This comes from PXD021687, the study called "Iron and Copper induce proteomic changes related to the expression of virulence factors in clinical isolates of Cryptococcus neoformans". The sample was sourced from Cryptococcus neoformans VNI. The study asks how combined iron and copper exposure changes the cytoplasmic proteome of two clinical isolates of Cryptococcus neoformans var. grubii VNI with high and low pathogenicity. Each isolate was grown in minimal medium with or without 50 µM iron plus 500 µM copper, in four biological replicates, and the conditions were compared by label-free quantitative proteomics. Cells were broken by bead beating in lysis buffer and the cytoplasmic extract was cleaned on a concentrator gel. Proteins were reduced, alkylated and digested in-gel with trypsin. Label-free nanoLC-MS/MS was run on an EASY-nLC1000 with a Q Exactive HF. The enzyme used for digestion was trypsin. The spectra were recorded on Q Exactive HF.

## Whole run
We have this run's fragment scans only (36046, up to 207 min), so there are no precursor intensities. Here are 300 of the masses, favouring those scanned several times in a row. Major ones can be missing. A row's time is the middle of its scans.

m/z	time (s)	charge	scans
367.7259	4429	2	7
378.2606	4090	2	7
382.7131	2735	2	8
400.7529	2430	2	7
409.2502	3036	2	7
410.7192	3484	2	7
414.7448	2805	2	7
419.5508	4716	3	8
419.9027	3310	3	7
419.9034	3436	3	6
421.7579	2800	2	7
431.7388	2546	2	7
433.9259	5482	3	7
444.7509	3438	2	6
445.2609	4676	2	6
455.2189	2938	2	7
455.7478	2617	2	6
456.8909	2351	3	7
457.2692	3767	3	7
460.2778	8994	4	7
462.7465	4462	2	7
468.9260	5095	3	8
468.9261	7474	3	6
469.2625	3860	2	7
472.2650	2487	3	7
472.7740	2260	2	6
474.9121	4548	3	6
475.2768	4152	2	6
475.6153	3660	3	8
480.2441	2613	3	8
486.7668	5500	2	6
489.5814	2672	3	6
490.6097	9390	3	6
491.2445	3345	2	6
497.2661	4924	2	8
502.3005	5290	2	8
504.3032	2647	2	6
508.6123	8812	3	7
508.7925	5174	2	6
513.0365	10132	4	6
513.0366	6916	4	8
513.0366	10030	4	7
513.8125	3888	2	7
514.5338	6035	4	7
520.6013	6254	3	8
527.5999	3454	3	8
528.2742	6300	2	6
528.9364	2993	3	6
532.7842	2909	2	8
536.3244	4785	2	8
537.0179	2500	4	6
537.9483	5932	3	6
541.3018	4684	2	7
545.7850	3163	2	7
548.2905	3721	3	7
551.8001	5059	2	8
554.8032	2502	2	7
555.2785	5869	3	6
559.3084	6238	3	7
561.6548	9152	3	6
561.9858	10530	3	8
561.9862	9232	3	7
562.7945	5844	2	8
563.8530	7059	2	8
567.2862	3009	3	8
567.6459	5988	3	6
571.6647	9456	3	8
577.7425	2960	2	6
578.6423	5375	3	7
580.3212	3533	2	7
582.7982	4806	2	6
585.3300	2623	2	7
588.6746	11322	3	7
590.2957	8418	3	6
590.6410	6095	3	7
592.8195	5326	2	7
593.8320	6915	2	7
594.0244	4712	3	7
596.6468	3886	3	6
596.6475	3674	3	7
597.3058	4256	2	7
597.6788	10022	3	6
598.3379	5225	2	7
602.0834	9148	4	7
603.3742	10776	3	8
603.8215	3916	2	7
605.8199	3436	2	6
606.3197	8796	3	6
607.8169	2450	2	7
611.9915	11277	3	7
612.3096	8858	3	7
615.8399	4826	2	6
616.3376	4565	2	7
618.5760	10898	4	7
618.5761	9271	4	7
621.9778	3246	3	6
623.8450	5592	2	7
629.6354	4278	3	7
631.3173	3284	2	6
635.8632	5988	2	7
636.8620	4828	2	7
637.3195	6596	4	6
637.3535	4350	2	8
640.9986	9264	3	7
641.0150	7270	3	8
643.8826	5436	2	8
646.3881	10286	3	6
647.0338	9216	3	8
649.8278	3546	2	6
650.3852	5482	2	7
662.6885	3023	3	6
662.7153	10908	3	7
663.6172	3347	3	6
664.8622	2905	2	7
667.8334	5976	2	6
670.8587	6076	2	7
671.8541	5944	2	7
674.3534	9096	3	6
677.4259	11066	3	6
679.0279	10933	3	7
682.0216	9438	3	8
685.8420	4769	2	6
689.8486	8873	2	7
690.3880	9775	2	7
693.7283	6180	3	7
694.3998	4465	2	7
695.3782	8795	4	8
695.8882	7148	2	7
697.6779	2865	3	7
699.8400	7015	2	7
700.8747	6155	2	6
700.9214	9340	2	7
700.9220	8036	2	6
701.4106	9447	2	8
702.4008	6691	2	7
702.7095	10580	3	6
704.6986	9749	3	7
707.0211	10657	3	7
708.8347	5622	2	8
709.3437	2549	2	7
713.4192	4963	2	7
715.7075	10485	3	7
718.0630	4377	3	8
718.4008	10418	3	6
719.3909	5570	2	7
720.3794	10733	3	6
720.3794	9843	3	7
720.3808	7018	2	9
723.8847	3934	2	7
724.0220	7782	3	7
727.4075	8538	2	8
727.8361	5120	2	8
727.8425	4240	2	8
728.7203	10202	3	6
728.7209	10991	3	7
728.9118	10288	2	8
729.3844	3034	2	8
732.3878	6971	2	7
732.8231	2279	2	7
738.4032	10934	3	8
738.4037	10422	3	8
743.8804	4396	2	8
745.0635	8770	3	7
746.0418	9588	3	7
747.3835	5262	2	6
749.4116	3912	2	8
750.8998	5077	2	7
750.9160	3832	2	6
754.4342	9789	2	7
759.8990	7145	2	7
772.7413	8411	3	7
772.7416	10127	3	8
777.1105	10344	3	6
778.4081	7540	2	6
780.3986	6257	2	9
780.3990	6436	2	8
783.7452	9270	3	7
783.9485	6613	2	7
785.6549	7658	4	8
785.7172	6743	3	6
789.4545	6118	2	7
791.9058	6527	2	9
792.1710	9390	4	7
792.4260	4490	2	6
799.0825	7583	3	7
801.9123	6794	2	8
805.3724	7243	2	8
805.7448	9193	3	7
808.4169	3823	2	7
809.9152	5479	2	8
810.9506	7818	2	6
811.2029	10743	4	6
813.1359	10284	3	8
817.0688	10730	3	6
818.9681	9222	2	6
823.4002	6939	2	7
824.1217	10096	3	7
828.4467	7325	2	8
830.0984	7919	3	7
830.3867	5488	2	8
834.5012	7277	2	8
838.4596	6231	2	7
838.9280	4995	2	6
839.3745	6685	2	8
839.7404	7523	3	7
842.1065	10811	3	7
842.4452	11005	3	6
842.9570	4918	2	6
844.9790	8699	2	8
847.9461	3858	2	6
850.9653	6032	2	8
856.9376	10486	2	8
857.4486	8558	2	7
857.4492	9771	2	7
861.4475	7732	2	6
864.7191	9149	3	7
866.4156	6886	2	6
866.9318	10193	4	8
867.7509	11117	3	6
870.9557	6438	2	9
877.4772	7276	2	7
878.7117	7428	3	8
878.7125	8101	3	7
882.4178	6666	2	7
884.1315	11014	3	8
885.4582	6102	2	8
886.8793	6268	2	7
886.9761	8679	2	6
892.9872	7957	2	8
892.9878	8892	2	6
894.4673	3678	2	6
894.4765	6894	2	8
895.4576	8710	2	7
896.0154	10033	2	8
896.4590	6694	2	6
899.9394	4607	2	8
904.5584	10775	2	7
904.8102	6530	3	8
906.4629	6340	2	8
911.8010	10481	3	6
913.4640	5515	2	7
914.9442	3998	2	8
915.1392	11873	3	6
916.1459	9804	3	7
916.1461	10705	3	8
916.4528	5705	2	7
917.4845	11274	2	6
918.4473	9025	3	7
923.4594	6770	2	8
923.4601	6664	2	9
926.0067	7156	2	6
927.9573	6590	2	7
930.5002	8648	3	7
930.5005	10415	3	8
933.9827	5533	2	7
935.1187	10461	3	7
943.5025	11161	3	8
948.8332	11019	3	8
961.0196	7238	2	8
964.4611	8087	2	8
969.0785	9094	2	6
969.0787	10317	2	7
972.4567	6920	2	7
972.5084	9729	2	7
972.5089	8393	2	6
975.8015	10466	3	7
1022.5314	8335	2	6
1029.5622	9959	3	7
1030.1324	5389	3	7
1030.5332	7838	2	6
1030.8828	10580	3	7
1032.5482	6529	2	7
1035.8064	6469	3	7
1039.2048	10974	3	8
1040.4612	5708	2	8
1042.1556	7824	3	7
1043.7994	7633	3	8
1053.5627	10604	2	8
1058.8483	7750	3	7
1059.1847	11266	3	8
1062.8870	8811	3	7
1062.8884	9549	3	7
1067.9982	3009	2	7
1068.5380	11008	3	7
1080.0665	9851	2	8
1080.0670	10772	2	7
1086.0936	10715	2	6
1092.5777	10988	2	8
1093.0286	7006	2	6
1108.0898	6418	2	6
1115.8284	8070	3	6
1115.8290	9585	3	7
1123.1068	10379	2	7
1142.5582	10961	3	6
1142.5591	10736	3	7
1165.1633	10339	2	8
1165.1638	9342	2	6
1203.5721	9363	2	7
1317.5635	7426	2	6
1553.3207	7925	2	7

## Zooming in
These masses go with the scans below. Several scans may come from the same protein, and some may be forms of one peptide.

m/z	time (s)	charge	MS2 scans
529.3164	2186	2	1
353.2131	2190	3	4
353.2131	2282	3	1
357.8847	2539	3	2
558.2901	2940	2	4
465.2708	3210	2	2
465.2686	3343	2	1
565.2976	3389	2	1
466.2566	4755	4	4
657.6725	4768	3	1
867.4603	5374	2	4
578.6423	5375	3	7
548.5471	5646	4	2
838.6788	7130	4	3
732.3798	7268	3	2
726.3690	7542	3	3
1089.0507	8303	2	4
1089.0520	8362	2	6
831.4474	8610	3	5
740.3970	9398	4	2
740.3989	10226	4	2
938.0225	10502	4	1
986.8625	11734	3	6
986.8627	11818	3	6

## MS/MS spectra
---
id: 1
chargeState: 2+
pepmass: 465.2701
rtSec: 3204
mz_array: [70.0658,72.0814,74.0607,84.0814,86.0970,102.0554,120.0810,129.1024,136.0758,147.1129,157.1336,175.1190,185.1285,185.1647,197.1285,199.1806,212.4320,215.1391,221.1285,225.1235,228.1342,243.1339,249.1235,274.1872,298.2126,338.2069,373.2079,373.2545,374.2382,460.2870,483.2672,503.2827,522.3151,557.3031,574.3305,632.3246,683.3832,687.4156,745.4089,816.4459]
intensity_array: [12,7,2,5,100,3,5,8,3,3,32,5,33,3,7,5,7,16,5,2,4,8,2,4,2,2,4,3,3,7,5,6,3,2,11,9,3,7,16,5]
Possible sequences:
- LALEEGGLK (confident)
Source protein: GST N-terminal domain-containing protein (CNAG_00139, J9VG04)
Identified fragments:
86.0970 imm. L/I
185.1285 b2
157.1336 a2
215.1391 internal-LE-CO
745.4089 y7
632.3246 y6
129.1024 y1-H2O
243.1339 internal-LE
503.2827 y5
816.4459 y8
84.0814 imm. K-NH3
373.2079 y7²⁺
228.1342 internal-GGL
147.1129 y1
102.0554 imm. E
374.2382 y4
298.2126 b3
225.1235 internal-LE-H2O

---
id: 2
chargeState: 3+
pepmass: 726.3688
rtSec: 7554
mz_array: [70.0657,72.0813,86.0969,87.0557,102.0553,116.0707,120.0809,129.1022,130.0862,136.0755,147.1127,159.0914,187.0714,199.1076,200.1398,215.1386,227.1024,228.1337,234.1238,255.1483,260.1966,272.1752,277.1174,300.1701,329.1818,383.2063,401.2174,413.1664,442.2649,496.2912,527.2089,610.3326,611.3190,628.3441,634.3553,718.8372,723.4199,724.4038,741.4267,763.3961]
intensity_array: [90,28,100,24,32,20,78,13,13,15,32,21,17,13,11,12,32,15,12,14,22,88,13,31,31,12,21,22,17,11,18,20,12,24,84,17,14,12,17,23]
Possible sequences:
- WITINLPEGENFEPNYLK (fairly confident)
Source protein: GST N-terminal domain-containing protein (CNAG_00139, J9VG04)
Identified fragments:
86.0969 imm. L/I
70.0657 imm. P
272.1752 a2
634.3553 y5
120.0809 imm. F
147.1127 y1
102.0553 imm. E
227.1024 internal-PE
329.1818 internal-TIN
300.1701 b2
87.0557 imm. N
628.3441 b5
763.3961 y6
413.1664 internal-PEGE
260.1966 y2
159.0914 imm. W
401.2174 b3
610.3326 b5-H2O
527.2089 internal-PEGEN
718.8372 y12²⁺
187.0714 internal-EG
442.2649 internal-ITIN
741.4267 b6
136.0755 imm. Y
228.1337 internal-IN
723.4199 b6-H2O
277.1174 internal-FE
129.1022 y1-H2O
130.0862 y1-NH3
199.1076 internal-PE-CO
611.3190 b5-NH3
383.2063 b3-H2O
724.4038 b6-NH3
215.1386 internal-IT
200.1398 internal-IN-CO
496.2912 b4-H2O

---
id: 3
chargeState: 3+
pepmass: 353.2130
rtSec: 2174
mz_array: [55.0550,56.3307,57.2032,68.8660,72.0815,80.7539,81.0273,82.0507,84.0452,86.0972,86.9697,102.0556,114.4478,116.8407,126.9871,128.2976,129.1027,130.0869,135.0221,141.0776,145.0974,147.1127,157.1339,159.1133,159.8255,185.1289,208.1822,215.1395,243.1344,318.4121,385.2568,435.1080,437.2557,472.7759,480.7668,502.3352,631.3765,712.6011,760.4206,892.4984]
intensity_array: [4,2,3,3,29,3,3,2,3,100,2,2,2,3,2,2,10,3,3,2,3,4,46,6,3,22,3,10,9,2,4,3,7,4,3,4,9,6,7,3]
Compared with scan 1, the neutral mass is about 128.09 Da heavier. Shared peaks include that scan's b2 and y1. Moved by the same mass, divided by the ion's charge: that scan's y4 to 502.3352 (y5 here), y5 to 631.3765 (y6 here), y6 to 760.4206 (y7 here), y7²⁺ to 437.2557 (y8²⁺ here).
Possible sequences:
- LALEEGGLKK (confident)
Source protein: GST N-terminal domain-containing protein (CNAG_00139, J9VG04)
Identified fragments:
86.0972 imm. L/I
157.1339 a2
185.1289 b2
215.1395 internal-LE-CO
129.1027 y1-H2O
631.3765 y6
243.1344 internal-LE
760.4206 y7
437.2557 y8²⁺
502.3352 y5
147.1127 y1
472.7759 y9²⁺
84.0452 imm. E-H2O
130.0869 y1-NH3
102.0556 imm. E

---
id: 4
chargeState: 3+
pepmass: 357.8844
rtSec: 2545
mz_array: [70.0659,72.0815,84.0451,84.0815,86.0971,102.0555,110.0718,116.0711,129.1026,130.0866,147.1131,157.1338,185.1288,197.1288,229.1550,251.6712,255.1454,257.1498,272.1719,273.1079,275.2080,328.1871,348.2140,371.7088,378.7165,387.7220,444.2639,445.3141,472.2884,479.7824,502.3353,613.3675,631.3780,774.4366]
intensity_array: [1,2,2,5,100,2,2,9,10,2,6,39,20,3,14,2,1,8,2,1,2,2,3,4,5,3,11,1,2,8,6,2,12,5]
Against scan 3, this peptide measures about 14.01 Da heavier. Shared peaks include that scan's b2, y1, y5 and y6. Moved by the same mass, divided by the ion's charge: scan 3's y7 to 774.4366, y8²⁺ to 444.2639, y9²⁺ to 479.7824.
Possible sequences:
- LALE[Methyl]EGGLKK (fairly confident)
Source protein: GST N-terminal domain-containing protein (CNAG_00139, J9VG04)
Identified fragments:
86.0971 imm. L/I
157.1338 a2
185.1288 b2
229.1550 internal-LE[Methyl]-CO
631.3780 y6
444.2639 y8²⁺
129.1026 y1-H2O
479.7824 y9²⁺
257.1498 internal-LE[Methyl]
502.3353 y5
147.1131 y1
84.0815 imm. K-NH3
774.4366 y7
378.7165 y7-H2O²⁺
387.7220 y7²⁺
130.0866 y1-NH3
84.0451 imm. E-H2O
102.0555 imm. E
275.2080 y2
251.6712 y5²⁺
613.3675 y6-H2O
328.1871 internal-ALE[Methyl]
273.1079 internal-E[Methyl]E
445.3141 y4

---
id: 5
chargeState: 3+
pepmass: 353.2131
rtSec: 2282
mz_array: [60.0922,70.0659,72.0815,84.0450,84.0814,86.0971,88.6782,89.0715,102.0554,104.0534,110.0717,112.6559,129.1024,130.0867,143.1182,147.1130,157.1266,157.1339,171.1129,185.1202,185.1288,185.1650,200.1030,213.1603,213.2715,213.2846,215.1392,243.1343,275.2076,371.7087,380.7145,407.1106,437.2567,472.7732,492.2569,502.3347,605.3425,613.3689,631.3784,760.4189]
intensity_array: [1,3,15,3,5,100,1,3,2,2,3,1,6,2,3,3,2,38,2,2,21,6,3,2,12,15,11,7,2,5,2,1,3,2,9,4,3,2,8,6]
The same precursor as scan 3, but 2 min later. Shared peaks include that scan's b2, y1, y5, y6, y7, y8²⁺ and y9²⁺.
Possible sequences:
- LALEEGGLKK (confident)
Source protein: GST N-terminal domain-containing protein (CNAG_00139, J9VG04)
Identified fragments:
86.0971 imm. L/I
157.1339 a2
185.1288 b2
215.1392 internal-LE-CO
631.3784 y6
243.1343 internal-LE
129.1024 y1-H2O
760.4189 y7
84.0814 imm. K-NH3
371.7087 y7-H2O²⁺
502.3347 y5
84.0450 imm. E-H2O
437.2567 y8²⁺
143.1182 internal-GL-CO
147.1130 y1
102.0554 imm. E
275.2076 y2
380.7145 y7²⁺
130.0867 y1-NH3
613.3689 y6-H2O
472.7732 y9²⁺
171.1129 internal-GL

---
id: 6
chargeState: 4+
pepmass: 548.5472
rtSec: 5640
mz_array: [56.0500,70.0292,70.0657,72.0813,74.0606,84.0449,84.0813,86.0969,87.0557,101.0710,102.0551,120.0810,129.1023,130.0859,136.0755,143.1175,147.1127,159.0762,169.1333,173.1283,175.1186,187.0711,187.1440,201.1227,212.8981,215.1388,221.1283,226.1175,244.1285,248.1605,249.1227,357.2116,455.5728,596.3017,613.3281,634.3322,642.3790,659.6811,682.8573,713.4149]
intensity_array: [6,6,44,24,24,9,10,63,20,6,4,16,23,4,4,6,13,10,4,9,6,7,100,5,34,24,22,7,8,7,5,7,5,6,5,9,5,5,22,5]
Possible sequences:
- TLDKLAANPPEEFKEFLTK (fairly confident)
Source protein: GST N-terminal domain-containing protein (CNAG_00139, J9VG04)
Identified fragments:
187.1440 a2
86.0969 imm. L/I
70.0657 imm. P
215.1388 b2
74.0606 y1²⁺
129.1023 y1-H2O
682.8573 y11²⁺
87.0557 imm. N
120.0810 imm. F
147.1127 y1
84.0813 imm. K-NH3
634.3322 y10²⁺
84.0449 imm. E-H2O
244.1285 internal-DK
248.1605 y2
357.2116 b7²⁺
455.5728 y11³⁺
659.6811 y17³⁺
642.3790 b6
713.4149 b7
130.0859 y1-NH3
102.0551 imm. E

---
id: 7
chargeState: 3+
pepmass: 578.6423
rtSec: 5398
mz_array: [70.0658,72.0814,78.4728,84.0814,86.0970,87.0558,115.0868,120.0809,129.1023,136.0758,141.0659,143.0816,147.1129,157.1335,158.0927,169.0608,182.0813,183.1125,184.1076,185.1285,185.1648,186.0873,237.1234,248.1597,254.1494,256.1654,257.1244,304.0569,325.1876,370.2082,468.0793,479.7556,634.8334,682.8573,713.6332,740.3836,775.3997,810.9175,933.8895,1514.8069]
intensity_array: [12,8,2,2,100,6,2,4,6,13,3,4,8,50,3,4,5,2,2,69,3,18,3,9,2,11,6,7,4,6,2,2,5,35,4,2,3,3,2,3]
Relative to scan 6, the neutral mass is about 457.25 Da lighter. Shared peaks include scan 6's y1, y2 and y11²⁺. Moved by the same mass: scan 6's b6 to 185.1285 (b2 here), b7 to 256.1654 (b3 here).
Possible sequences:
- LAANPPEEFKEFLTK (fairly confident)
Source protein: GST N-terminal domain-containing protein (CNAG_00139, J9VG04)
Identified fragments:
86.0970 imm. L/I
185.1285 b2
157.1335 a2
682.8573 y11²⁺
186.0873 internal-AN
70.0658 imm. P
256.1654 b3
248.1597 y2
147.1129 y1
257.1244 internal-AAN
370.2082 b4
129.1023 y1-H2O
87.0558 imm. N
143.0816 internal-AA
120.0809 imm. F
775.3997 y13²⁺
810.9175 y14²⁺
158.0927 internal-AN-CO
115.0868 internal-AA-CO
84.0814 imm. K-NH3

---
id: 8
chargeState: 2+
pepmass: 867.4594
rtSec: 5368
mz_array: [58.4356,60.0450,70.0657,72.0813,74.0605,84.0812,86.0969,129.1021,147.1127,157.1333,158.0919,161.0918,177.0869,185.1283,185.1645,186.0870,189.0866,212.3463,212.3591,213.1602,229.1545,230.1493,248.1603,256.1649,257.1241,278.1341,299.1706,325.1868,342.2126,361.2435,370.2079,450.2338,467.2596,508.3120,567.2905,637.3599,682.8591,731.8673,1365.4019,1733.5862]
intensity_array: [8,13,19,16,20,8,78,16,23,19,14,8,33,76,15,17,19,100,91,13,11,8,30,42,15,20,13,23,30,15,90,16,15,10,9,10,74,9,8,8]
Same neutral mass as scan 7, in a different charge state. Recurring here: scan 7's b2, b3, b4, y1, y2 and y11²⁺.
Possible sequences:
- LAANPPEEFKEFLTK (confident)
Source protein: GST N-terminal domain-containing protein (CNAG_00139, J9VG04)
Identified fragments:
370.2079 b4
86.0969 imm. L/I
185.1283 b2
682.8591 y11²⁺
256.1649 b3
342.2126 a4
248.1603 y2
147.1127 y1
74.0605 imm. T
70.0657 imm. P
157.1333 a2
186.0870 internal-AN
129.1021 y1-H2O
450.2338 b5-NH3
257.1241 internal-AAN
467.2596 b5
361.2435 y3
158.0919 internal-AN-CO
637.3599 y5
508.3120 y4
84.0812 imm. K-NH3
230.1493 y2-H2O

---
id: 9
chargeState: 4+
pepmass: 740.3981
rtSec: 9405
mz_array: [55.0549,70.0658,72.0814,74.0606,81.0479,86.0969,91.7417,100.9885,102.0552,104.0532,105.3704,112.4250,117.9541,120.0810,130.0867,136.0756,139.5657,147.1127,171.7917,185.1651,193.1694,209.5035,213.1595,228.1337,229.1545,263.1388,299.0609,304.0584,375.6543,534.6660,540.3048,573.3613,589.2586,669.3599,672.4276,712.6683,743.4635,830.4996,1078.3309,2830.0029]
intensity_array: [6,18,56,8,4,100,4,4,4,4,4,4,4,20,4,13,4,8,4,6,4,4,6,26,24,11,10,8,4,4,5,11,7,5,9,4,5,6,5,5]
Possible sequences:
- INPSGTVPTLVVGNDTFTDSISAVAEIIK (fairly confident)
Source protein: GST N-terminal domain-containing protein (CNAG_00139, J9VG04)
Identified fragments:
86.0969 imm. L/I
72.0814 imm. V
228.1337 b2
120.0810 imm. F
70.0658 imm. P
573.3613 y5
672.4276 y6
147.1127 y1
74.0606 y1²⁺
213.1595 internal-LV
185.1651 internal-LV-CO
830.4996 y8
743.4635 y7
669.3599 b7
130.0867 y1-NH3
102.0552 imm. E

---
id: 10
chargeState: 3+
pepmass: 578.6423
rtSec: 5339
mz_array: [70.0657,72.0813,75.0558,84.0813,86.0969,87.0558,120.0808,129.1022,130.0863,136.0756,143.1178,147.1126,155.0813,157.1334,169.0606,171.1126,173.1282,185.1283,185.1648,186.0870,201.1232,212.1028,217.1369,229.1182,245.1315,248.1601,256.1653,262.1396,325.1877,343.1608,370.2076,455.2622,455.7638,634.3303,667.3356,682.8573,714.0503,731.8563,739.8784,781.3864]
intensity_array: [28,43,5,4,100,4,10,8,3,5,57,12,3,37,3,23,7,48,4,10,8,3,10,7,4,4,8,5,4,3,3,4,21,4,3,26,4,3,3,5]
The same precursor as scan 7. Shared peaks include scan 7's b2, b3, b4, y1, y2 and y11²⁺.
Possible sequences:
- LAANPPEEFKEFLTK (fairly confident)
Source protein: GST N-terminal domain-containing protein (CNAG_00139, J9VG04)
Identified fragments:
86.0969 imm. L/I
185.1283 b2
157.1334 a2
70.0657 imm. P
682.8573 y11²⁺
147.1126 y1
120.0808 imm. F
186.0870 internal-AN
129.1022 y1-H2O
256.1653 b3
248.1601 y2
87.0558 imm. N
634.3303 y10²⁺
84.0813 imm. K-NH3
212.1028 internal-NP
370.2076 b4
130.0863 y1-NH3
739.8784 y12²⁺

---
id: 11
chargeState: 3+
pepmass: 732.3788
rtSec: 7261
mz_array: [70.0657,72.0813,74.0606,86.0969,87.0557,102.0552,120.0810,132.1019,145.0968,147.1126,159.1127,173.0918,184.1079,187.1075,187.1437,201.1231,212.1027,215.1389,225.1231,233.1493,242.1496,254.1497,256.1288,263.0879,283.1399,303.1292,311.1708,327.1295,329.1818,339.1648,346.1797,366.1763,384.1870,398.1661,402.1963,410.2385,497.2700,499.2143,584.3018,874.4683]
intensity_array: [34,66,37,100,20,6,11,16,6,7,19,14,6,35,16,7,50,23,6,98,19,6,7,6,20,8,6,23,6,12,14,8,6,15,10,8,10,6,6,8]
Possible sequences:
- VSSGASIIEEIHSAAIDPNATL (tentative)
Source protein: GST N-terminal domain-containing protein (CNAG_00139, J9VG04), if the peptide is right
Identified fragments:
86.0969 imm. L/I
233.1493 y2
72.0813 imm. V
212.1027 internal-PN
74.0606 imm. T
187.1075 b2
70.0657 imm. P
215.1389 y2-H2O
327.1295 internal-DPN
87.0557 imm. N
283.1399 internal-PNA
159.1127 a2
132.1019 y1
398.1661 internal-DPNA
173.0918 internal-AT
497.2700 y5-H2O
402.1963 b5
303.1292 internal-SSGA
256.1288 b3-H2O
201.1231 internal-SI
384.1870 b5-H2O
584.3018 b7-H2O
184.1079 internal-PN-CO
329.1818 internal-GASI
102.0552 imm. E
145.0968 internal-AT-CO

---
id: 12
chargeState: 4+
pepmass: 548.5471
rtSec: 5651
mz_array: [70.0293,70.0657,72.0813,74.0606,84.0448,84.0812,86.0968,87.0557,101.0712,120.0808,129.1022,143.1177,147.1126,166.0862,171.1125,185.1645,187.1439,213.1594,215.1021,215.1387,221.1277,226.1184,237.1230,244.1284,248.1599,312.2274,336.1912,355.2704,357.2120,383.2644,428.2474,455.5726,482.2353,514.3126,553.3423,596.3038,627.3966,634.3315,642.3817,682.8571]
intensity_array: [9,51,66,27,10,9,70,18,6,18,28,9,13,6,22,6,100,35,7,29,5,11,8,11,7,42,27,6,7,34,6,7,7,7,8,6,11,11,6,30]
The same precursor as scan 6 and at about the same time. Recurring here: that scan's b6, b7²⁺, y1, y1²⁺, y2, y10²⁺, y11²⁺ and y11³⁺.
Possible sequences:
- TLDKLAANPPEEFKEFLTK (fairly confident)
Source protein: GST N-terminal domain-containing protein (CNAG_00139, J9VG04)
Identified fragments:
187.1439 a2
86.0968 imm. L/I
70.0657 imm. P
682.8571 y11²⁺
215.1387 b2
129.1022 y1-H2O
74.0606 y1²⁺
87.0557 imm. N
120.0808 imm. F
147.1126 y1
244.1284 internal-DK
634.3315 y10²⁺
84.0448 imm. E-H2O
84.0812 imm. K-NH3
455.5726 y11³⁺
357.2120 b7²⁺
248.1599 y2
642.3817 b6
428.2474 internal-DKLA

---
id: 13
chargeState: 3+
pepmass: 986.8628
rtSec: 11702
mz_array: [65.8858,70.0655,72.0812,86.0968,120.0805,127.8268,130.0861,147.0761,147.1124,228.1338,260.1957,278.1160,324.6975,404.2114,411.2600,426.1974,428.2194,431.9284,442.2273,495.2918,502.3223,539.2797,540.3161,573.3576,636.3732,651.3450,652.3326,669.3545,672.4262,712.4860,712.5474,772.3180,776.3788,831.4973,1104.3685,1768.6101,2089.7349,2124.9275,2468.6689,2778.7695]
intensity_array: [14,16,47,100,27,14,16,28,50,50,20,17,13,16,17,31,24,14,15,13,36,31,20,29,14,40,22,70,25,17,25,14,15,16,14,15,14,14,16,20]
Same neutral mass as scan 9, at another charge, but 38 min later. The peaks in common include that scan's b2, b7, y1, y5 and y6.
Possible sequences:
- INPSGTVPTLVVGNDTFTDSISAVAEIIK (fairly confident)
Source protein: GST N-terminal domain-containing protein (CNAG_00139, J9VG04)
Identified fragments:
86.0968 imm. L/I
669.3545 b7
147.1124 y1
228.1338 b2
72.0812 imm. V
651.3450 b7-H2O
502.3223 y4
539.2797 internal-PSGTVP
573.3576 y5
120.0805 imm. F
672.4262 y6
652.3326 b7-NH3
260.1957 y2
411.2600 internal-VPTL
70.0655 imm. P
130.0861 y1-NH3
442.2273 internal-PSGTV

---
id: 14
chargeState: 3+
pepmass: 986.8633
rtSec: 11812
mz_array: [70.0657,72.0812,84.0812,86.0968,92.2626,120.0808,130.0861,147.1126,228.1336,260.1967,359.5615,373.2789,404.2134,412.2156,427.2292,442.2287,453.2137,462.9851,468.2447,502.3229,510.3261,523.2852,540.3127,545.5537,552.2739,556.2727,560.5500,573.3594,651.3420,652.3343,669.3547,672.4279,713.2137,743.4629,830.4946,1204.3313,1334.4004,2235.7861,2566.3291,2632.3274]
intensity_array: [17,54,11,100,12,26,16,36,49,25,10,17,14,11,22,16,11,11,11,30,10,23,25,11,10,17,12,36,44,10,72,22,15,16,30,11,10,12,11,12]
The same precursor as scan 13, but 2 min later. The peaks in common include scan 13's b2, b7, y1, y2, y4, y5 and y6.
Possible sequences:
- INPSGTVPTLVVGNDTFTDSISAVAEIIK (fairly confident)
Source protein: GST N-terminal domain-containing protein (CNAG_00139, J9VG04)
Identified fragments:
86.0968 imm. L/I
669.3547 b7
72.0812 imm. V
228.1336 b2
651.3420 b7-H2O
573.3594 y5
147.1126 y1
502.3229 y4
830.4946 y8
120.0808 imm. F
260.1967 y2
672.4279 y6
373.2789 y3
70.0657 imm. P
442.2287 internal-PSGTV
743.4629 y7
130.0861 y1-NH3
84.0812 imm. K-NH3
412.2156 b4
552.2739 b6-H2O
510.3261 internal-PTLVV
652.3343 b7-NH3

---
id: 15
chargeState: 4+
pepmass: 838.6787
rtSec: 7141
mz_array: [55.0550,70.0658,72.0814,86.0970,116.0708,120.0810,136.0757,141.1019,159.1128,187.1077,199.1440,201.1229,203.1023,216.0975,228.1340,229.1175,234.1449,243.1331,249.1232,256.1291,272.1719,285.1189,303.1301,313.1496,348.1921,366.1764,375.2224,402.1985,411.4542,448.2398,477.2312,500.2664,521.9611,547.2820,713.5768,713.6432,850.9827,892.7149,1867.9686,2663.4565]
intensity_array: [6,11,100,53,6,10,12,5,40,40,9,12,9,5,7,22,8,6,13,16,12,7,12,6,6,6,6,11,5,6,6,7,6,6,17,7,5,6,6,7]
Possible sequences:
- VSSGASIIEEIHSAAIDPNATLLIATDDEDRK (tentative)
Source protein: GST N-terminal domain-containing protein (CNAG_00139, J9VG04), if the peptide is right
Identified fragments:
72.0814 imm. V
86.0970 imm. L/I
187.1077 b2
159.1128 a2
229.1175 internal-ID
256.1291 b3-H2O
303.1301 internal-SSGA
201.1229 internal-SI
70.0658 imm. P
402.1985 b5
313.1496 b4-H2O
243.1331 internal-IE
547.2820 y4
216.0975 internal-SGA

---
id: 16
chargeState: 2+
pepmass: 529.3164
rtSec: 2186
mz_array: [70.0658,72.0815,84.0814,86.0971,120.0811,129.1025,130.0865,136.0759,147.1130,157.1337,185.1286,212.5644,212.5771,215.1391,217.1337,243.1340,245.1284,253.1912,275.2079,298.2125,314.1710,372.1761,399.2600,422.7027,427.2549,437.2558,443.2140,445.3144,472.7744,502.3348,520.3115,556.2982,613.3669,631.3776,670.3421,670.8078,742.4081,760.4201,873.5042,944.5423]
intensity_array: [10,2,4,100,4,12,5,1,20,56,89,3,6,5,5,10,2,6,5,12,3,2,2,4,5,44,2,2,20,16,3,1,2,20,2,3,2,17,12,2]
The same neutral mass as scan 5, in a different charge state, but 2 min earlier. The peaks in common include that scan's b2, y1, y2, y5, y6, y7, y8²⁺ and y9²⁺.
Possible sequences:
- LALEEGGLKK (confident)
Source protein: GST N-terminal domain-containing protein (CNAG_00139, J9VG04)
Identified fragments:
86.0971 imm. L/I
185.1286 b2
157.1337 a2
437.2558 y8²⁺
472.7744 y9²⁺
631.3776 y6
147.1130 y1
760.4201 y7
502.3348 y5
129.1025 y1-H2O
298.2125 b3
873.5042 y8
243.1340 internal-LE
130.0865 y1-NH3
275.2079 y2
427.2549 b4
215.1391 internal-LE-CO
84.0814 imm. K-NH3
314.1710 internal-ALE
520.3115 precursor-H2O²⁺
399.2600 a4
372.1761 internal-LEE
944.5423 y9
742.4081 y7-H2O
670.3421 b7
443.2140 internal-ALEE
445.3144 y4
613.3669 y6-H2O
556.2982 b5

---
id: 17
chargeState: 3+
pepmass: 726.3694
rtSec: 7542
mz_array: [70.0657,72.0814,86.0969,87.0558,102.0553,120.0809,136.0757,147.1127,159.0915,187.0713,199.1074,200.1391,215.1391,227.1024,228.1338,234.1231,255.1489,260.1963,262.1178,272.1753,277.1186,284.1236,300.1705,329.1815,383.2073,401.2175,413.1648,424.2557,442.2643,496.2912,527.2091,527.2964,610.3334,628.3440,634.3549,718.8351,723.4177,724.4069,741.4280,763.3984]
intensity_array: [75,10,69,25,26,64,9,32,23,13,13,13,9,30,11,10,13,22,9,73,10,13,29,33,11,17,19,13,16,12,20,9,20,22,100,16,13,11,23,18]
Same precursor as scan 2 and at about the same time. Recurring here: that scan's b3, b5, b6, y1, y2, y5, y6 and y12²⁺.
Possible sequences:
- WITINLPEGENFEPNYLK (fairly confident)
Source protein: GST N-terminal domain-containing protein (CNAG_00139, J9VG04)
Identified fragments:
634.3549 y5
70.0657 imm. P
272.1753 a2
86.0969 imm. L/I
120.0809 imm. F
329.1815 internal-TIN
147.1127 y1
227.1024 internal-PE
300.1705 b2
102.0553 imm. E
87.0558 imm. N
159.0915 imm. W
741.4280 b6
260.1963 y2
628.3440 b5
610.3334 b5-H2O
527.2091 internal-PEGEN
413.1648 internal-PEGE
763.3984 y6
401.2175 b3
718.8351 y12²⁺
442.2643 internal-ITIN
199.1074 internal-PE-CO
284.1236 internal-PEG
723.4177 b6-H2O
187.0713 internal-EG
200.1391 internal-IN-CO
496.2912 b4-H2O
228.1338 internal-IN
724.4069 b6-NH3
383.2073 b3-H2O
234.1231 internal-NF-CO
277.1186 internal-FE
136.0757 imm. Y
262.1178 internal-NF
215.1391 internal-IT

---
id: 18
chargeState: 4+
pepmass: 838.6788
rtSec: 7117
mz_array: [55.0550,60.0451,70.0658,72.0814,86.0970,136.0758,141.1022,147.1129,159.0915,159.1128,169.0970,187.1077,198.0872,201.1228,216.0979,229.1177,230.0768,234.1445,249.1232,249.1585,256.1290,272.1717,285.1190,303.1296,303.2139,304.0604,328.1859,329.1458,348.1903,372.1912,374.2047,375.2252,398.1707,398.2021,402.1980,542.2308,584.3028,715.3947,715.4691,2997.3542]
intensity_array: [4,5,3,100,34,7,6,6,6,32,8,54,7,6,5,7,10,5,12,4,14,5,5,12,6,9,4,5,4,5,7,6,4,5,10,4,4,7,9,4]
Possible sequences:
- VSSGASIIEEIHSAAIDPNATLLIATDDEDRK (tentative)
Source protein: GST N-terminal domain-containing protein (CNAG_00139, J9VG04), if the peptide is right
Identified fragments:
72.0814 imm. V
187.1077 b2
86.0970 imm. L/I
159.1128 a2
256.1290 b3-H2O
303.1296 internal-SSGA
402.1980 b5
169.0970 b2-H2O
715.3947 b8
374.2047 a5
198.0872 internal-SGA-H2O
229.1177 internal-ID
303.2139 y2
201.1228 internal-SI
147.1129 y1
60.0451 imm. S
216.0979 internal-SGA
584.3028 b7-H2O
70.0658 imm. P

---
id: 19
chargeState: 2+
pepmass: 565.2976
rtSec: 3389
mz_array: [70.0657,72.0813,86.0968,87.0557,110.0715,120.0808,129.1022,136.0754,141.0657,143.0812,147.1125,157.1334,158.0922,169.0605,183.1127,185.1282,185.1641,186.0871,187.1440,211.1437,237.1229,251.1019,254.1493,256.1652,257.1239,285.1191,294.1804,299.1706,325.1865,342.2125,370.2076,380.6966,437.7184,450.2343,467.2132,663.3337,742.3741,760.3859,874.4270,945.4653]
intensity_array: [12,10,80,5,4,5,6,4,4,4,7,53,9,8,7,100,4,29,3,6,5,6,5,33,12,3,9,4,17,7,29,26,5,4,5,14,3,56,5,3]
Possible sequences:
- LAANPPE[Methyl]EFK (tentative)
- LAANPPEE[Methyl]FK (tentative)
Localization is not certain.
Source protein: GST N-terminal domain-containing protein (CNAG_00139, J9VG04)
Identified fragments (best match):
185.1282 b2
86.0968 imm. L/I
760.3859 y6
157.1334 a2
256.1652 b3
186.0871 internal-AN
370.2076 b4
380.6966 y6²⁺
663.3337 y5
70.0657 imm. P
257.1239 internal-AAN
294.1804 y2
158.0922 internal-AN-CO
342.2125 a4
147.1125 y1
129.1022 y1-H2O
120.0808 imm. F
87.0557 imm. N
467.2132 internal-PPE[Methyl]E
437.7184 y7²⁺
874.4270 y7
143.0812 internal-AA
450.2343 b5-NH3
742.3741 y6-H2O
945.4653 y8

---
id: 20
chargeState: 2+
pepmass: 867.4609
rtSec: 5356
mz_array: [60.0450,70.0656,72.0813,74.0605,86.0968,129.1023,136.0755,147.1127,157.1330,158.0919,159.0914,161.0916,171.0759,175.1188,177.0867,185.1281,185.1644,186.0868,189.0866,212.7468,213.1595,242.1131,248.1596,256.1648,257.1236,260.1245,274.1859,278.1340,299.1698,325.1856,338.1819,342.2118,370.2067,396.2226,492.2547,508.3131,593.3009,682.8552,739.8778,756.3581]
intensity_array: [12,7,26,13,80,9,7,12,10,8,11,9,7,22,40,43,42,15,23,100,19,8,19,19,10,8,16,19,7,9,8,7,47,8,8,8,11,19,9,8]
The same neutral mass as scan 7, at another charge. The peaks in common include that scan's b2, b3, b4, y1, y2 and y11²⁺.
Possible sequences:
- LAANPPEEFKEFLTK (fairly confident)
Source protein: GST N-terminal domain-containing protein (CNAG_00139, J9VG04)
Identified fragments:
86.0968 imm. L/I
370.2067 b4
185.1281 b2
682.8552 y11²⁺
248.1596 y2
256.1648 b3
74.0605 imm. T
147.1127 y1
157.1330 a2
257.1236 internal-AAN
739.8778 y12²⁺
129.1023 y1-H2O
508.3131 y4
342.2118 a4
70.0656 imm. P

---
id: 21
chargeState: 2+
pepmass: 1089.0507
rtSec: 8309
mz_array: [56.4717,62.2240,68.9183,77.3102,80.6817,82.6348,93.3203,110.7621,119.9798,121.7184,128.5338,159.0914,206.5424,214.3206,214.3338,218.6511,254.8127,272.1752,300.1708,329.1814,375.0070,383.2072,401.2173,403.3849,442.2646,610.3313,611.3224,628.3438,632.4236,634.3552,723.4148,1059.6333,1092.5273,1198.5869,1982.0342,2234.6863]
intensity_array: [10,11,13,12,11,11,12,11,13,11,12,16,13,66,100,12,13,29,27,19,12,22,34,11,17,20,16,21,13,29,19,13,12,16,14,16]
The same neutral mass as scan 17, at another charge, but 13 min later. The peaks in common include scan 17's b2, b3, b5 and y5.
Possible sequences:
- WITINLPEGENFEPNYLK (tentative)
Source protein: GST N-terminal domain-containing protein (CNAG_00139, J9VG04), if the peptide is right
Identified fragments:
401.2173 b3
634.3552 y5
272.1752 a2
300.1708 b2
383.2072 b3-H2O
628.3438 b5
610.3313 b5-H2O
723.4148 b6-H2O
329.1814 internal-TIN
442.2646 internal-ITIN
611.3224 b5-NH3
159.0914 imm. W

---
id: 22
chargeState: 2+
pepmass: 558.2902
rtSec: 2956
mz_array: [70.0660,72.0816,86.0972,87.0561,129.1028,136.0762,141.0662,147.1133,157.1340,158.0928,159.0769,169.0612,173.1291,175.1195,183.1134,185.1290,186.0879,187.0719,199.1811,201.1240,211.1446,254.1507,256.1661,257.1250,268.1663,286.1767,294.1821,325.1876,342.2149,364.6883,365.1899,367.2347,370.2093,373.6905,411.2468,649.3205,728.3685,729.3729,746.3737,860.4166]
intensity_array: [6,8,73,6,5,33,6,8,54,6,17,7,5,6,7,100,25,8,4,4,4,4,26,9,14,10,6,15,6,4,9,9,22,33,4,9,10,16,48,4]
Against scan 8, this peptide measures about 618.34 Da lighter. The peaks in common include that scan's b2, b3, b4 and y1. Moved by the same mass, divided by the ion's charge: scan 8's y11²⁺ to 373.6905 (y6²⁺ here).
Possible sequences:
- LAANPPEEFK (confident)
Source protein: GST N-terminal domain-containing protein (CNAG_00139, J9VG04)
Identified fragments:
185.1290 b2
86.0972 imm. L/I
157.1340 a2
746.3737 y6
373.6905 y6²⁺
256.1661 b3
186.0879 internal-AN
370.2093 b4
728.3685 y6-H2O
649.3205 y5
257.1250 internal-AAN
147.1133 y1
294.1821 y2
87.0561 imm. N
70.0660 imm. P
342.2149 a4
158.0928 internal-AN-CO
129.1028 y1-H2O
860.4166 y7
364.6883 y6-H2O²⁺

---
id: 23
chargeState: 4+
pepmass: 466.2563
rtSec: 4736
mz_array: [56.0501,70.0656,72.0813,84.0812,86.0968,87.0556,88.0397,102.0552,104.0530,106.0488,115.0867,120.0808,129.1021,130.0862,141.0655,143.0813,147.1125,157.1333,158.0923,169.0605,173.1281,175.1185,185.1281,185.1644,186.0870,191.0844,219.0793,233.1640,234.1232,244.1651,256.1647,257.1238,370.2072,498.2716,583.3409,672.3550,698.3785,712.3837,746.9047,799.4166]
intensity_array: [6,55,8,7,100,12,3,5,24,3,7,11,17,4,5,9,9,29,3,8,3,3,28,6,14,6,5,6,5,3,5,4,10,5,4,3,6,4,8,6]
Compared with scan 20, this peptide measures about 128.09 Da heavier. Recurring here: that scan's b2, b3, b4 and y1. Moved by the same mass, divided by the ion's charge: that scan's y11²⁺ to 746.9047 (y12²⁺ here).
Possible sequences:
- LAANPPEEFKEFLTKK (fairly confident)
Source protein: GST N-terminal domain-containing protein (CNAG_00139, J9VG04)
Identified fragments:
86.0968 imm. L/I
70.0656 imm. P
157.1333 a2
185.1281 b2
129.1021 y1-H2O
186.0870 internal-AN
87.0556 imm. N
120.0808 imm. F
370.2072 b4
143.0813 internal-AA
147.1125 y1
746.9047 y12²⁺
115.0867 internal-AA-CO
84.0812 imm. K-NH3
698.3785 y11²⁺
102.0552 imm. E
256.1647 b3
498.2716 y12³⁺
257.1238 internal-AAN
130.0862 y1-NH3
158.0923 internal-AN-CO

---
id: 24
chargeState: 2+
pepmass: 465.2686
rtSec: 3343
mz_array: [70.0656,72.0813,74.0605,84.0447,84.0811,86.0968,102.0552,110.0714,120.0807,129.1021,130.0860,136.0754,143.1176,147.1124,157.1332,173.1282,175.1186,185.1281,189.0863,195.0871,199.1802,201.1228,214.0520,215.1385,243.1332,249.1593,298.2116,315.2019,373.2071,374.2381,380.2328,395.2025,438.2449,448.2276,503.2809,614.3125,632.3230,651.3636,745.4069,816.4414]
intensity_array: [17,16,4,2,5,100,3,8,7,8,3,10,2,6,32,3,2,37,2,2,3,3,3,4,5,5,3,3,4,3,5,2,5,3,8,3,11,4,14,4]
The same precursor as scan 1, but 2 min later. Recurring here: that scan's b3, y1, y4, y5, y6, y7, y7²⁺ and y8.
Possible sequences:
- LALEEGGLK (confident)
Source protein: GST N-terminal domain-containing protein (CNAG_00139, J9VG04)
Identified fragments:
86.0968 imm. L/I
185.1281 b2
157.1332 a2
745.4069 y7
632.3230 y6
503.2809 y5
129.1021 y1-H2O
147.1124 y1
84.0811 imm. K-NH3
243.1332 internal-LE
373.2071 y7²⁺
215.1385 internal-LE-CO
816.4414 y8
374.2381 y4
102.0552 imm. E
130.0860 y1-NH3
614.3125 y6-H2O
298.2116 b3
84.0447 imm. E-H2O

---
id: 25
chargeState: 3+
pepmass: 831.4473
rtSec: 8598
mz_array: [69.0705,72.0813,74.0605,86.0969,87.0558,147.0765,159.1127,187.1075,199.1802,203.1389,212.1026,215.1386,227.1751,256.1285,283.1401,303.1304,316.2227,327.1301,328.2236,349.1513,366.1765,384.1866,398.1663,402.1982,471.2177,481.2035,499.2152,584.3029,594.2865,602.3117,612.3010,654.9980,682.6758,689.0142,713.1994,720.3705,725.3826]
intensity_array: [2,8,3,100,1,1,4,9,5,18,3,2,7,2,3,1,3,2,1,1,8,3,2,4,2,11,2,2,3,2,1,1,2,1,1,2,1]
Possible sequences:
- VSSGASIIEEIHSAAIDPNATLLIA (tentative)
Source protein: GST N-terminal domain-containing protein (CNAG_00139, J9VG04), if the peptide is right
Identified fragments:
86.0969 imm. L/I
203.1389 y2
187.1075 b2
72.0813 imm. V
227.1751 internal-II
199.1802 internal-II-CO
159.1127 a2
402.1982 b5
384.1866 b5-H2O
316.2227 y3
212.1026 internal-PN
74.0605 imm. T
283.1401 internal-PNA
584.3029 b7-H2O
327.1301 internal-DPN
398.1663 internal-DPNA
215.1386 internal-TL
256.1285 b3-H2O
602.3117 b7
471.2177 b6-H2O
303.1304 internal-SSGA
328.2236 internal-TLL
87.0558 imm. N

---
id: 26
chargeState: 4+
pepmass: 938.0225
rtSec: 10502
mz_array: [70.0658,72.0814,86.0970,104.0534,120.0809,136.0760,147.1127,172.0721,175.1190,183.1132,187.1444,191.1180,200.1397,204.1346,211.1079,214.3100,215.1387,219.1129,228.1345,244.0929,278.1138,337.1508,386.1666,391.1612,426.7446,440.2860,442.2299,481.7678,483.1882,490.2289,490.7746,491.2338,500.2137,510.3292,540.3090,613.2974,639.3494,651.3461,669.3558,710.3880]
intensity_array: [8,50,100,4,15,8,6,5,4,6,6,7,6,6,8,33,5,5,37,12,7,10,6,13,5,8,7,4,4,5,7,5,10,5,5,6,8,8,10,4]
Compared with scan 14, the neutral mass is about 790.49 Da heavier. The peaks in common include scan 14's b2, b7 and y1.
Possible sequences:
- INPSGTVPTLVVGNDTFTDSISAVAEIIKIAPQRPK (tentative)
Source protein: GST N-terminal domain-containing protein (CNAG_00139, J9VG04), if the peptide is right
Identified fragments:
86.0970 imm. L/I
72.0814 imm. V
228.1345 b2
120.0809 imm. F
669.3558 b7
651.3461 b7-H2O
211.1079 b2-NH3
70.0658 imm. P
442.2299 internal-PSGTV
200.1397 a2
147.1127 y1
386.1666 internal-VGND
187.1444 internal-TL-CO
172.0721 internal-GN
510.3292 internal-PTLVV
215.1387 internal-TL

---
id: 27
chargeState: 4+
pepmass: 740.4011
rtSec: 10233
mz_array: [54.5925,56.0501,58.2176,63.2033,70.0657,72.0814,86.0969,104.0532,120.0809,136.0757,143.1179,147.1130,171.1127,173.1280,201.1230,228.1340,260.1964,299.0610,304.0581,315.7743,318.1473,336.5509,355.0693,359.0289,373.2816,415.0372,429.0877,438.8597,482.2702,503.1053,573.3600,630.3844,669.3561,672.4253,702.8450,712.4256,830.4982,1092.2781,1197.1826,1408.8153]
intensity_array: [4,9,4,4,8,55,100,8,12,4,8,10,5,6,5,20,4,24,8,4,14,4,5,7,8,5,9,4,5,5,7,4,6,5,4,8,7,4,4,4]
Same neutral mass as scan 14, at another charge, but 26 min earlier. Shared peaks include that scan's b2, b7, y1, y2, y3, y5, y6 and y8.
Possible sequences:
- INPSGTVPTLVVGNDTFTDSISAVAEIIK (fairly confident)
Source protein: GST N-terminal domain-containing protein (CNAG_00139, J9VG04)
Identified fragments:
86.0969 imm. L/I
72.0814 imm. V
228.1340 b2
120.0809 imm. F
147.1130 y1
373.2816 y3
143.1179 internal-AV-CO
70.0657 imm. P
830.4982 y8
573.3600 y5
669.3561 b7
173.1280 internal-TV-CO
171.1127 internal-AV
672.4253 y6
201.1230 internal-TV
260.1964 y2

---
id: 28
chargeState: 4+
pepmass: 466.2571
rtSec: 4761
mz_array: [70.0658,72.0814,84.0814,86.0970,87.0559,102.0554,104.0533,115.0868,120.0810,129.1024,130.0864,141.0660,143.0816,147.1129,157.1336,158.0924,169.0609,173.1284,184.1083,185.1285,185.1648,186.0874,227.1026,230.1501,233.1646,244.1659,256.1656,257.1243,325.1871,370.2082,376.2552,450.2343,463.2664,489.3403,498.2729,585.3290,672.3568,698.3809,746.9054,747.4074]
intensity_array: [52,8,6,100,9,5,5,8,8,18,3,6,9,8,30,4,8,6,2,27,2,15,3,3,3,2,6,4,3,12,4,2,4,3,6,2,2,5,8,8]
The same precursor as scan 23 and at about the same time. Shared peaks include that scan's b2, b3, b4, y1, y11²⁺, y12²⁺ and y12³⁺.
Possible sequences:
- LAANPPEEFKEFLTKK (confident)
Source protein: GST N-terminal domain-containing protein (CNAG_00139, J9VG04)
Identified fragments:
86.0970 imm. L/I
70.0658 imm. P
157.1336 a2
185.1285 b2
129.1024 y1-H2O
186.0874 internal-AN
370.2082 b4
87.0559 imm. N
143.0816 internal-AA
147.1129 y1
115.0868 internal-AA-CO
747.4074 y12²⁺+i
120.0810 imm. F
746.9054 y12²⁺
498.2729 y12³⁺
84.0814 imm. K-NH3
256.1656 b3
698.3809 y11²⁺
102.0554 imm. E
257.1243 internal-AAN
158.0924 internal-AN-CO
376.2552 y3
130.0864 y1-NH3
230.1501 internal-TK
489.3403 y4
227.1026 internal-PE
585.3290 y9²⁺
450.2343 b5-NH3

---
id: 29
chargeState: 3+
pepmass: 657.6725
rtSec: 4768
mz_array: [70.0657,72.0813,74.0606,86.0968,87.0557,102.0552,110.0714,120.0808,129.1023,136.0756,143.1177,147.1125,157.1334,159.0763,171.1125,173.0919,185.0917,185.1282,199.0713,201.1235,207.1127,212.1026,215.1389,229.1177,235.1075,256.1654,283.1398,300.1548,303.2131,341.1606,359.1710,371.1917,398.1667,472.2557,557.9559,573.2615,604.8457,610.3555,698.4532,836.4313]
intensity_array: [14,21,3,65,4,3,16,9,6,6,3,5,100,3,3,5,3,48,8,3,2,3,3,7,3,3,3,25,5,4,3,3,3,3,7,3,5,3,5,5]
Possible sequences: unassigned

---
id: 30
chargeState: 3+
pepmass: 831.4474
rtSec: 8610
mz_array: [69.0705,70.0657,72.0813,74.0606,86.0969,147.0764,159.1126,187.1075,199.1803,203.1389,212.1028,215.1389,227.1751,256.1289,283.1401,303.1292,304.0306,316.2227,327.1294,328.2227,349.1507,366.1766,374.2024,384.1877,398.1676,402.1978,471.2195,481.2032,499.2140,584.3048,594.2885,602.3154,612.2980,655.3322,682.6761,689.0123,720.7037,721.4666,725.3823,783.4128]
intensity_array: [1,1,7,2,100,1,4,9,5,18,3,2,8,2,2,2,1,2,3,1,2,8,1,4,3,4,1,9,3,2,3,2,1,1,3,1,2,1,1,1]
Possible sequences:
- VSSGASIIEEIHSAAIDPNATLLIA (fairly confident)
Source protein: GST N-terminal domain-containing protein (CNAG_00139, J9VG04)
Identified fragments:
86.0969 imm. L/I
203.1389 y2
187.1075 b2
227.1751 internal-II
72.0813 imm. V
199.1803 internal-II-CO
159.1126 a2
402.1978 b5
384.1877 b5-H2O
212.1028 internal-PN
398.1676 internal-DPNA
327.1294 internal-DPN
74.0606 imm. T
316.2227 y3
303.1292 internal-SSGA
283.1401 internal-PNA
584.3048 b7-H2O
256.1289 b3-H2O
215.1389 internal-TL
602.3154 b7
70.0657 imm. P
328.2227 internal-TLL
471.2195 b6-H2O
783.4128 b16²⁺
374.2024 a5

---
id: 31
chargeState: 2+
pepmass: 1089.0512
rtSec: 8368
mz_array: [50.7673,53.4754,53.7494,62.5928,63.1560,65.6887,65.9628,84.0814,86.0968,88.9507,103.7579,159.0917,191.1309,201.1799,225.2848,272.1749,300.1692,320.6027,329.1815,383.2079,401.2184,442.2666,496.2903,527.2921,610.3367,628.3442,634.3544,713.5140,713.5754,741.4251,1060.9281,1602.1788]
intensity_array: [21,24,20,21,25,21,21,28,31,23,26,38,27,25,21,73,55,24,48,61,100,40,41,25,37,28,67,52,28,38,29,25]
Same neutral mass as scan 17, in a different charge state, but 14 min later. Shared peaks include scan 17's b2, b3, b5, b6 and y5.
Possible sequences:
- WITINLPEGENFEPNYLK (fairly confident)
Source protein: GST N-terminal domain-containing protein (CNAG_00139, J9VG04)
Identified fragments:
401.2184 b3
272.1749 a2
634.3544 y5
383.2079 b3-H2O
300.1692 b2
329.1815 internal-TIN
496.2903 b4-H2O
442.2666 internal-ITIN
159.0917 imm. W
741.4251 b6
610.3367 b5-H2O
86.0968 imm. L/I
84.0814 imm. K-NH3
628.3442 b5

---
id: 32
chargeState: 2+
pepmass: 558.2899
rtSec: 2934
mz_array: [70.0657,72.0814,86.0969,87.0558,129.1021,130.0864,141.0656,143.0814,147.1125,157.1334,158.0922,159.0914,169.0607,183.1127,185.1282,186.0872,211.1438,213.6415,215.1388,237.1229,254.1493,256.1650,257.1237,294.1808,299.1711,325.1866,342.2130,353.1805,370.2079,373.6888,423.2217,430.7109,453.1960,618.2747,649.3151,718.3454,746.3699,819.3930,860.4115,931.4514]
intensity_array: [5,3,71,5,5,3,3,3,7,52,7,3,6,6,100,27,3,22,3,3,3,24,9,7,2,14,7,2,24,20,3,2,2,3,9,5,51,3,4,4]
Same precursor as scan 22 and at about the same time. The peaks in common include scan 22's b3, b4, y1, y2, y5, y6, y6²⁺ and y7.
Possible sequences:
- LAANPPEEFK (confident)
Source protein: GST N-terminal domain-containing protein (CNAG_00139, J9VG04)
Identified fragments:
185.1282 b2
86.0969 imm. L/I
157.1334 a2
746.3699 y6
186.0872 internal-AN
256.1650 b3
370.2079 b4
373.6888 y6²⁺
649.3151 y5
257.1237 internal-AAN
158.0922 internal-AN-CO
342.2130 a4
147.1125 y1
294.1808 y2
87.0558 imm. N
70.0657 imm. P
129.1021 y1-H2O
860.4115 y7
931.4514 y8
143.0814 internal-AA
423.2217 y3
130.0864 y1-NH3
430.7109 y7²⁺
353.1805 b4-NH3
453.1960 internal-PPEE

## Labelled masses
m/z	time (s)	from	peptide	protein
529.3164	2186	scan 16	LALEEGGLKK	GST N-terminal domain-containing protein (J9VG04)
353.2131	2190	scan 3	LALEEGGLKK	GST N-terminal domain-containing protein (J9VG04)
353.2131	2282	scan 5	LALEEGGLKK	GST N-terminal domain-containing protein (J9VG04)
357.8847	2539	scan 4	LALE[Methyl]EGGLKK	GST N-terminal domain-containing protein (J9VG04)
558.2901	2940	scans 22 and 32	LAANPPEEFK	GST N-terminal domain-containing protein (J9VG04)
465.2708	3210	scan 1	LALEEGGLK	GST N-terminal domain-containing protein (J9VG04)
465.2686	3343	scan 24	LALEEGGLK	GST N-terminal domain-containing protein (J9VG04)
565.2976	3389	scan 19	LAANPPE[Methyl]EFK (site uncertain)	GST N-terminal domain-containing protein (J9VG04)
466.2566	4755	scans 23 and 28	LAANPPEEFKEFLTKK	GST N-terminal domain-containing protein (J9VG04)
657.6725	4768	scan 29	unknown	-
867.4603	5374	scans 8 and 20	LAANPPEEFKEFLTK	GST N-terminal domain-containing protein (J9VG04)
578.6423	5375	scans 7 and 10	LAANPPEEFKEFLTK	GST N-terminal domain-containing protein (J9VG04)
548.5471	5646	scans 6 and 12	TLDKLAANPPEEFKEFLTK	GST N-terminal domain-containing protein (J9VG04)
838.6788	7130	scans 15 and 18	VSSGASIIEEIHSAAIDPNATLLIATDDEDRK (uncertain)	GST N-terminal domain-containing protein (J9VG04), if the peptide is right
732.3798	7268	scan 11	VSSGASIIEEIHSAAIDPNATL (uncertain)	GST N-terminal domain-containing protein (J9VG04), if the peptide is right
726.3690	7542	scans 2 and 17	WITINLPEGENFEPNYLK	GST N-terminal domain-containing protein (J9VG04)
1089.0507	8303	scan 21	WITINLPEGENFEPNYLK (uncertain)	GST N-terminal domain-containing protein (J9VG04), if the peptide is right
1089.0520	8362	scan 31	WITINLPEGENFEPNYLK	GST N-terminal domain-containing protein (J9VG04)
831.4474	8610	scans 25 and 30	VSSGASIIEEIHSAAIDPNATLLIA	GST N-terminal domain-containing protein (J9VG04)
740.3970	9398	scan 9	INPSGTVPTLVVGNDTFTDSISAVAEIIK	GST N-terminal domain-containing protein (J9VG04)
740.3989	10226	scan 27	INPSGTVPTLVVGNDTFTDSISAVAEIIK	GST N-terminal domain-containing protein (J9VG04)
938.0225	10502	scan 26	INPSGTVPTLVVGNDTFTDSISAVAEIIKIAPQRPK (uncertain)	GST N-terminal domain-containing protein (J9VG04), if the peptide is right
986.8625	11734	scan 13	INPSGTVPTLVVGNDTFTDSISAVAEIIK	GST N-terminal domain-containing protein (J9VG04)
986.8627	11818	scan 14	INPSGTVPTLVVGNDTFTDSISAVAEIIK	GST N-terminal domain-containing protein (J9VG04)

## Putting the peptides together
- Scans 1, 2, 3, 4, 5, 6, 7, 8, 9, 10, 12, 13, 14, 16, 17, 19, 20, 22, 23, 24, 27, 28, 30, 31 and 32: 9 peptides of GST N-terminal domain-containing protein (CNAG_00139, J9VG04). These scans cover residues 22-31, 37-83, 93-117 and 141-160 of its 285 residues. Scans 11, 15, 18, 21, 25 and 26 may belong here too.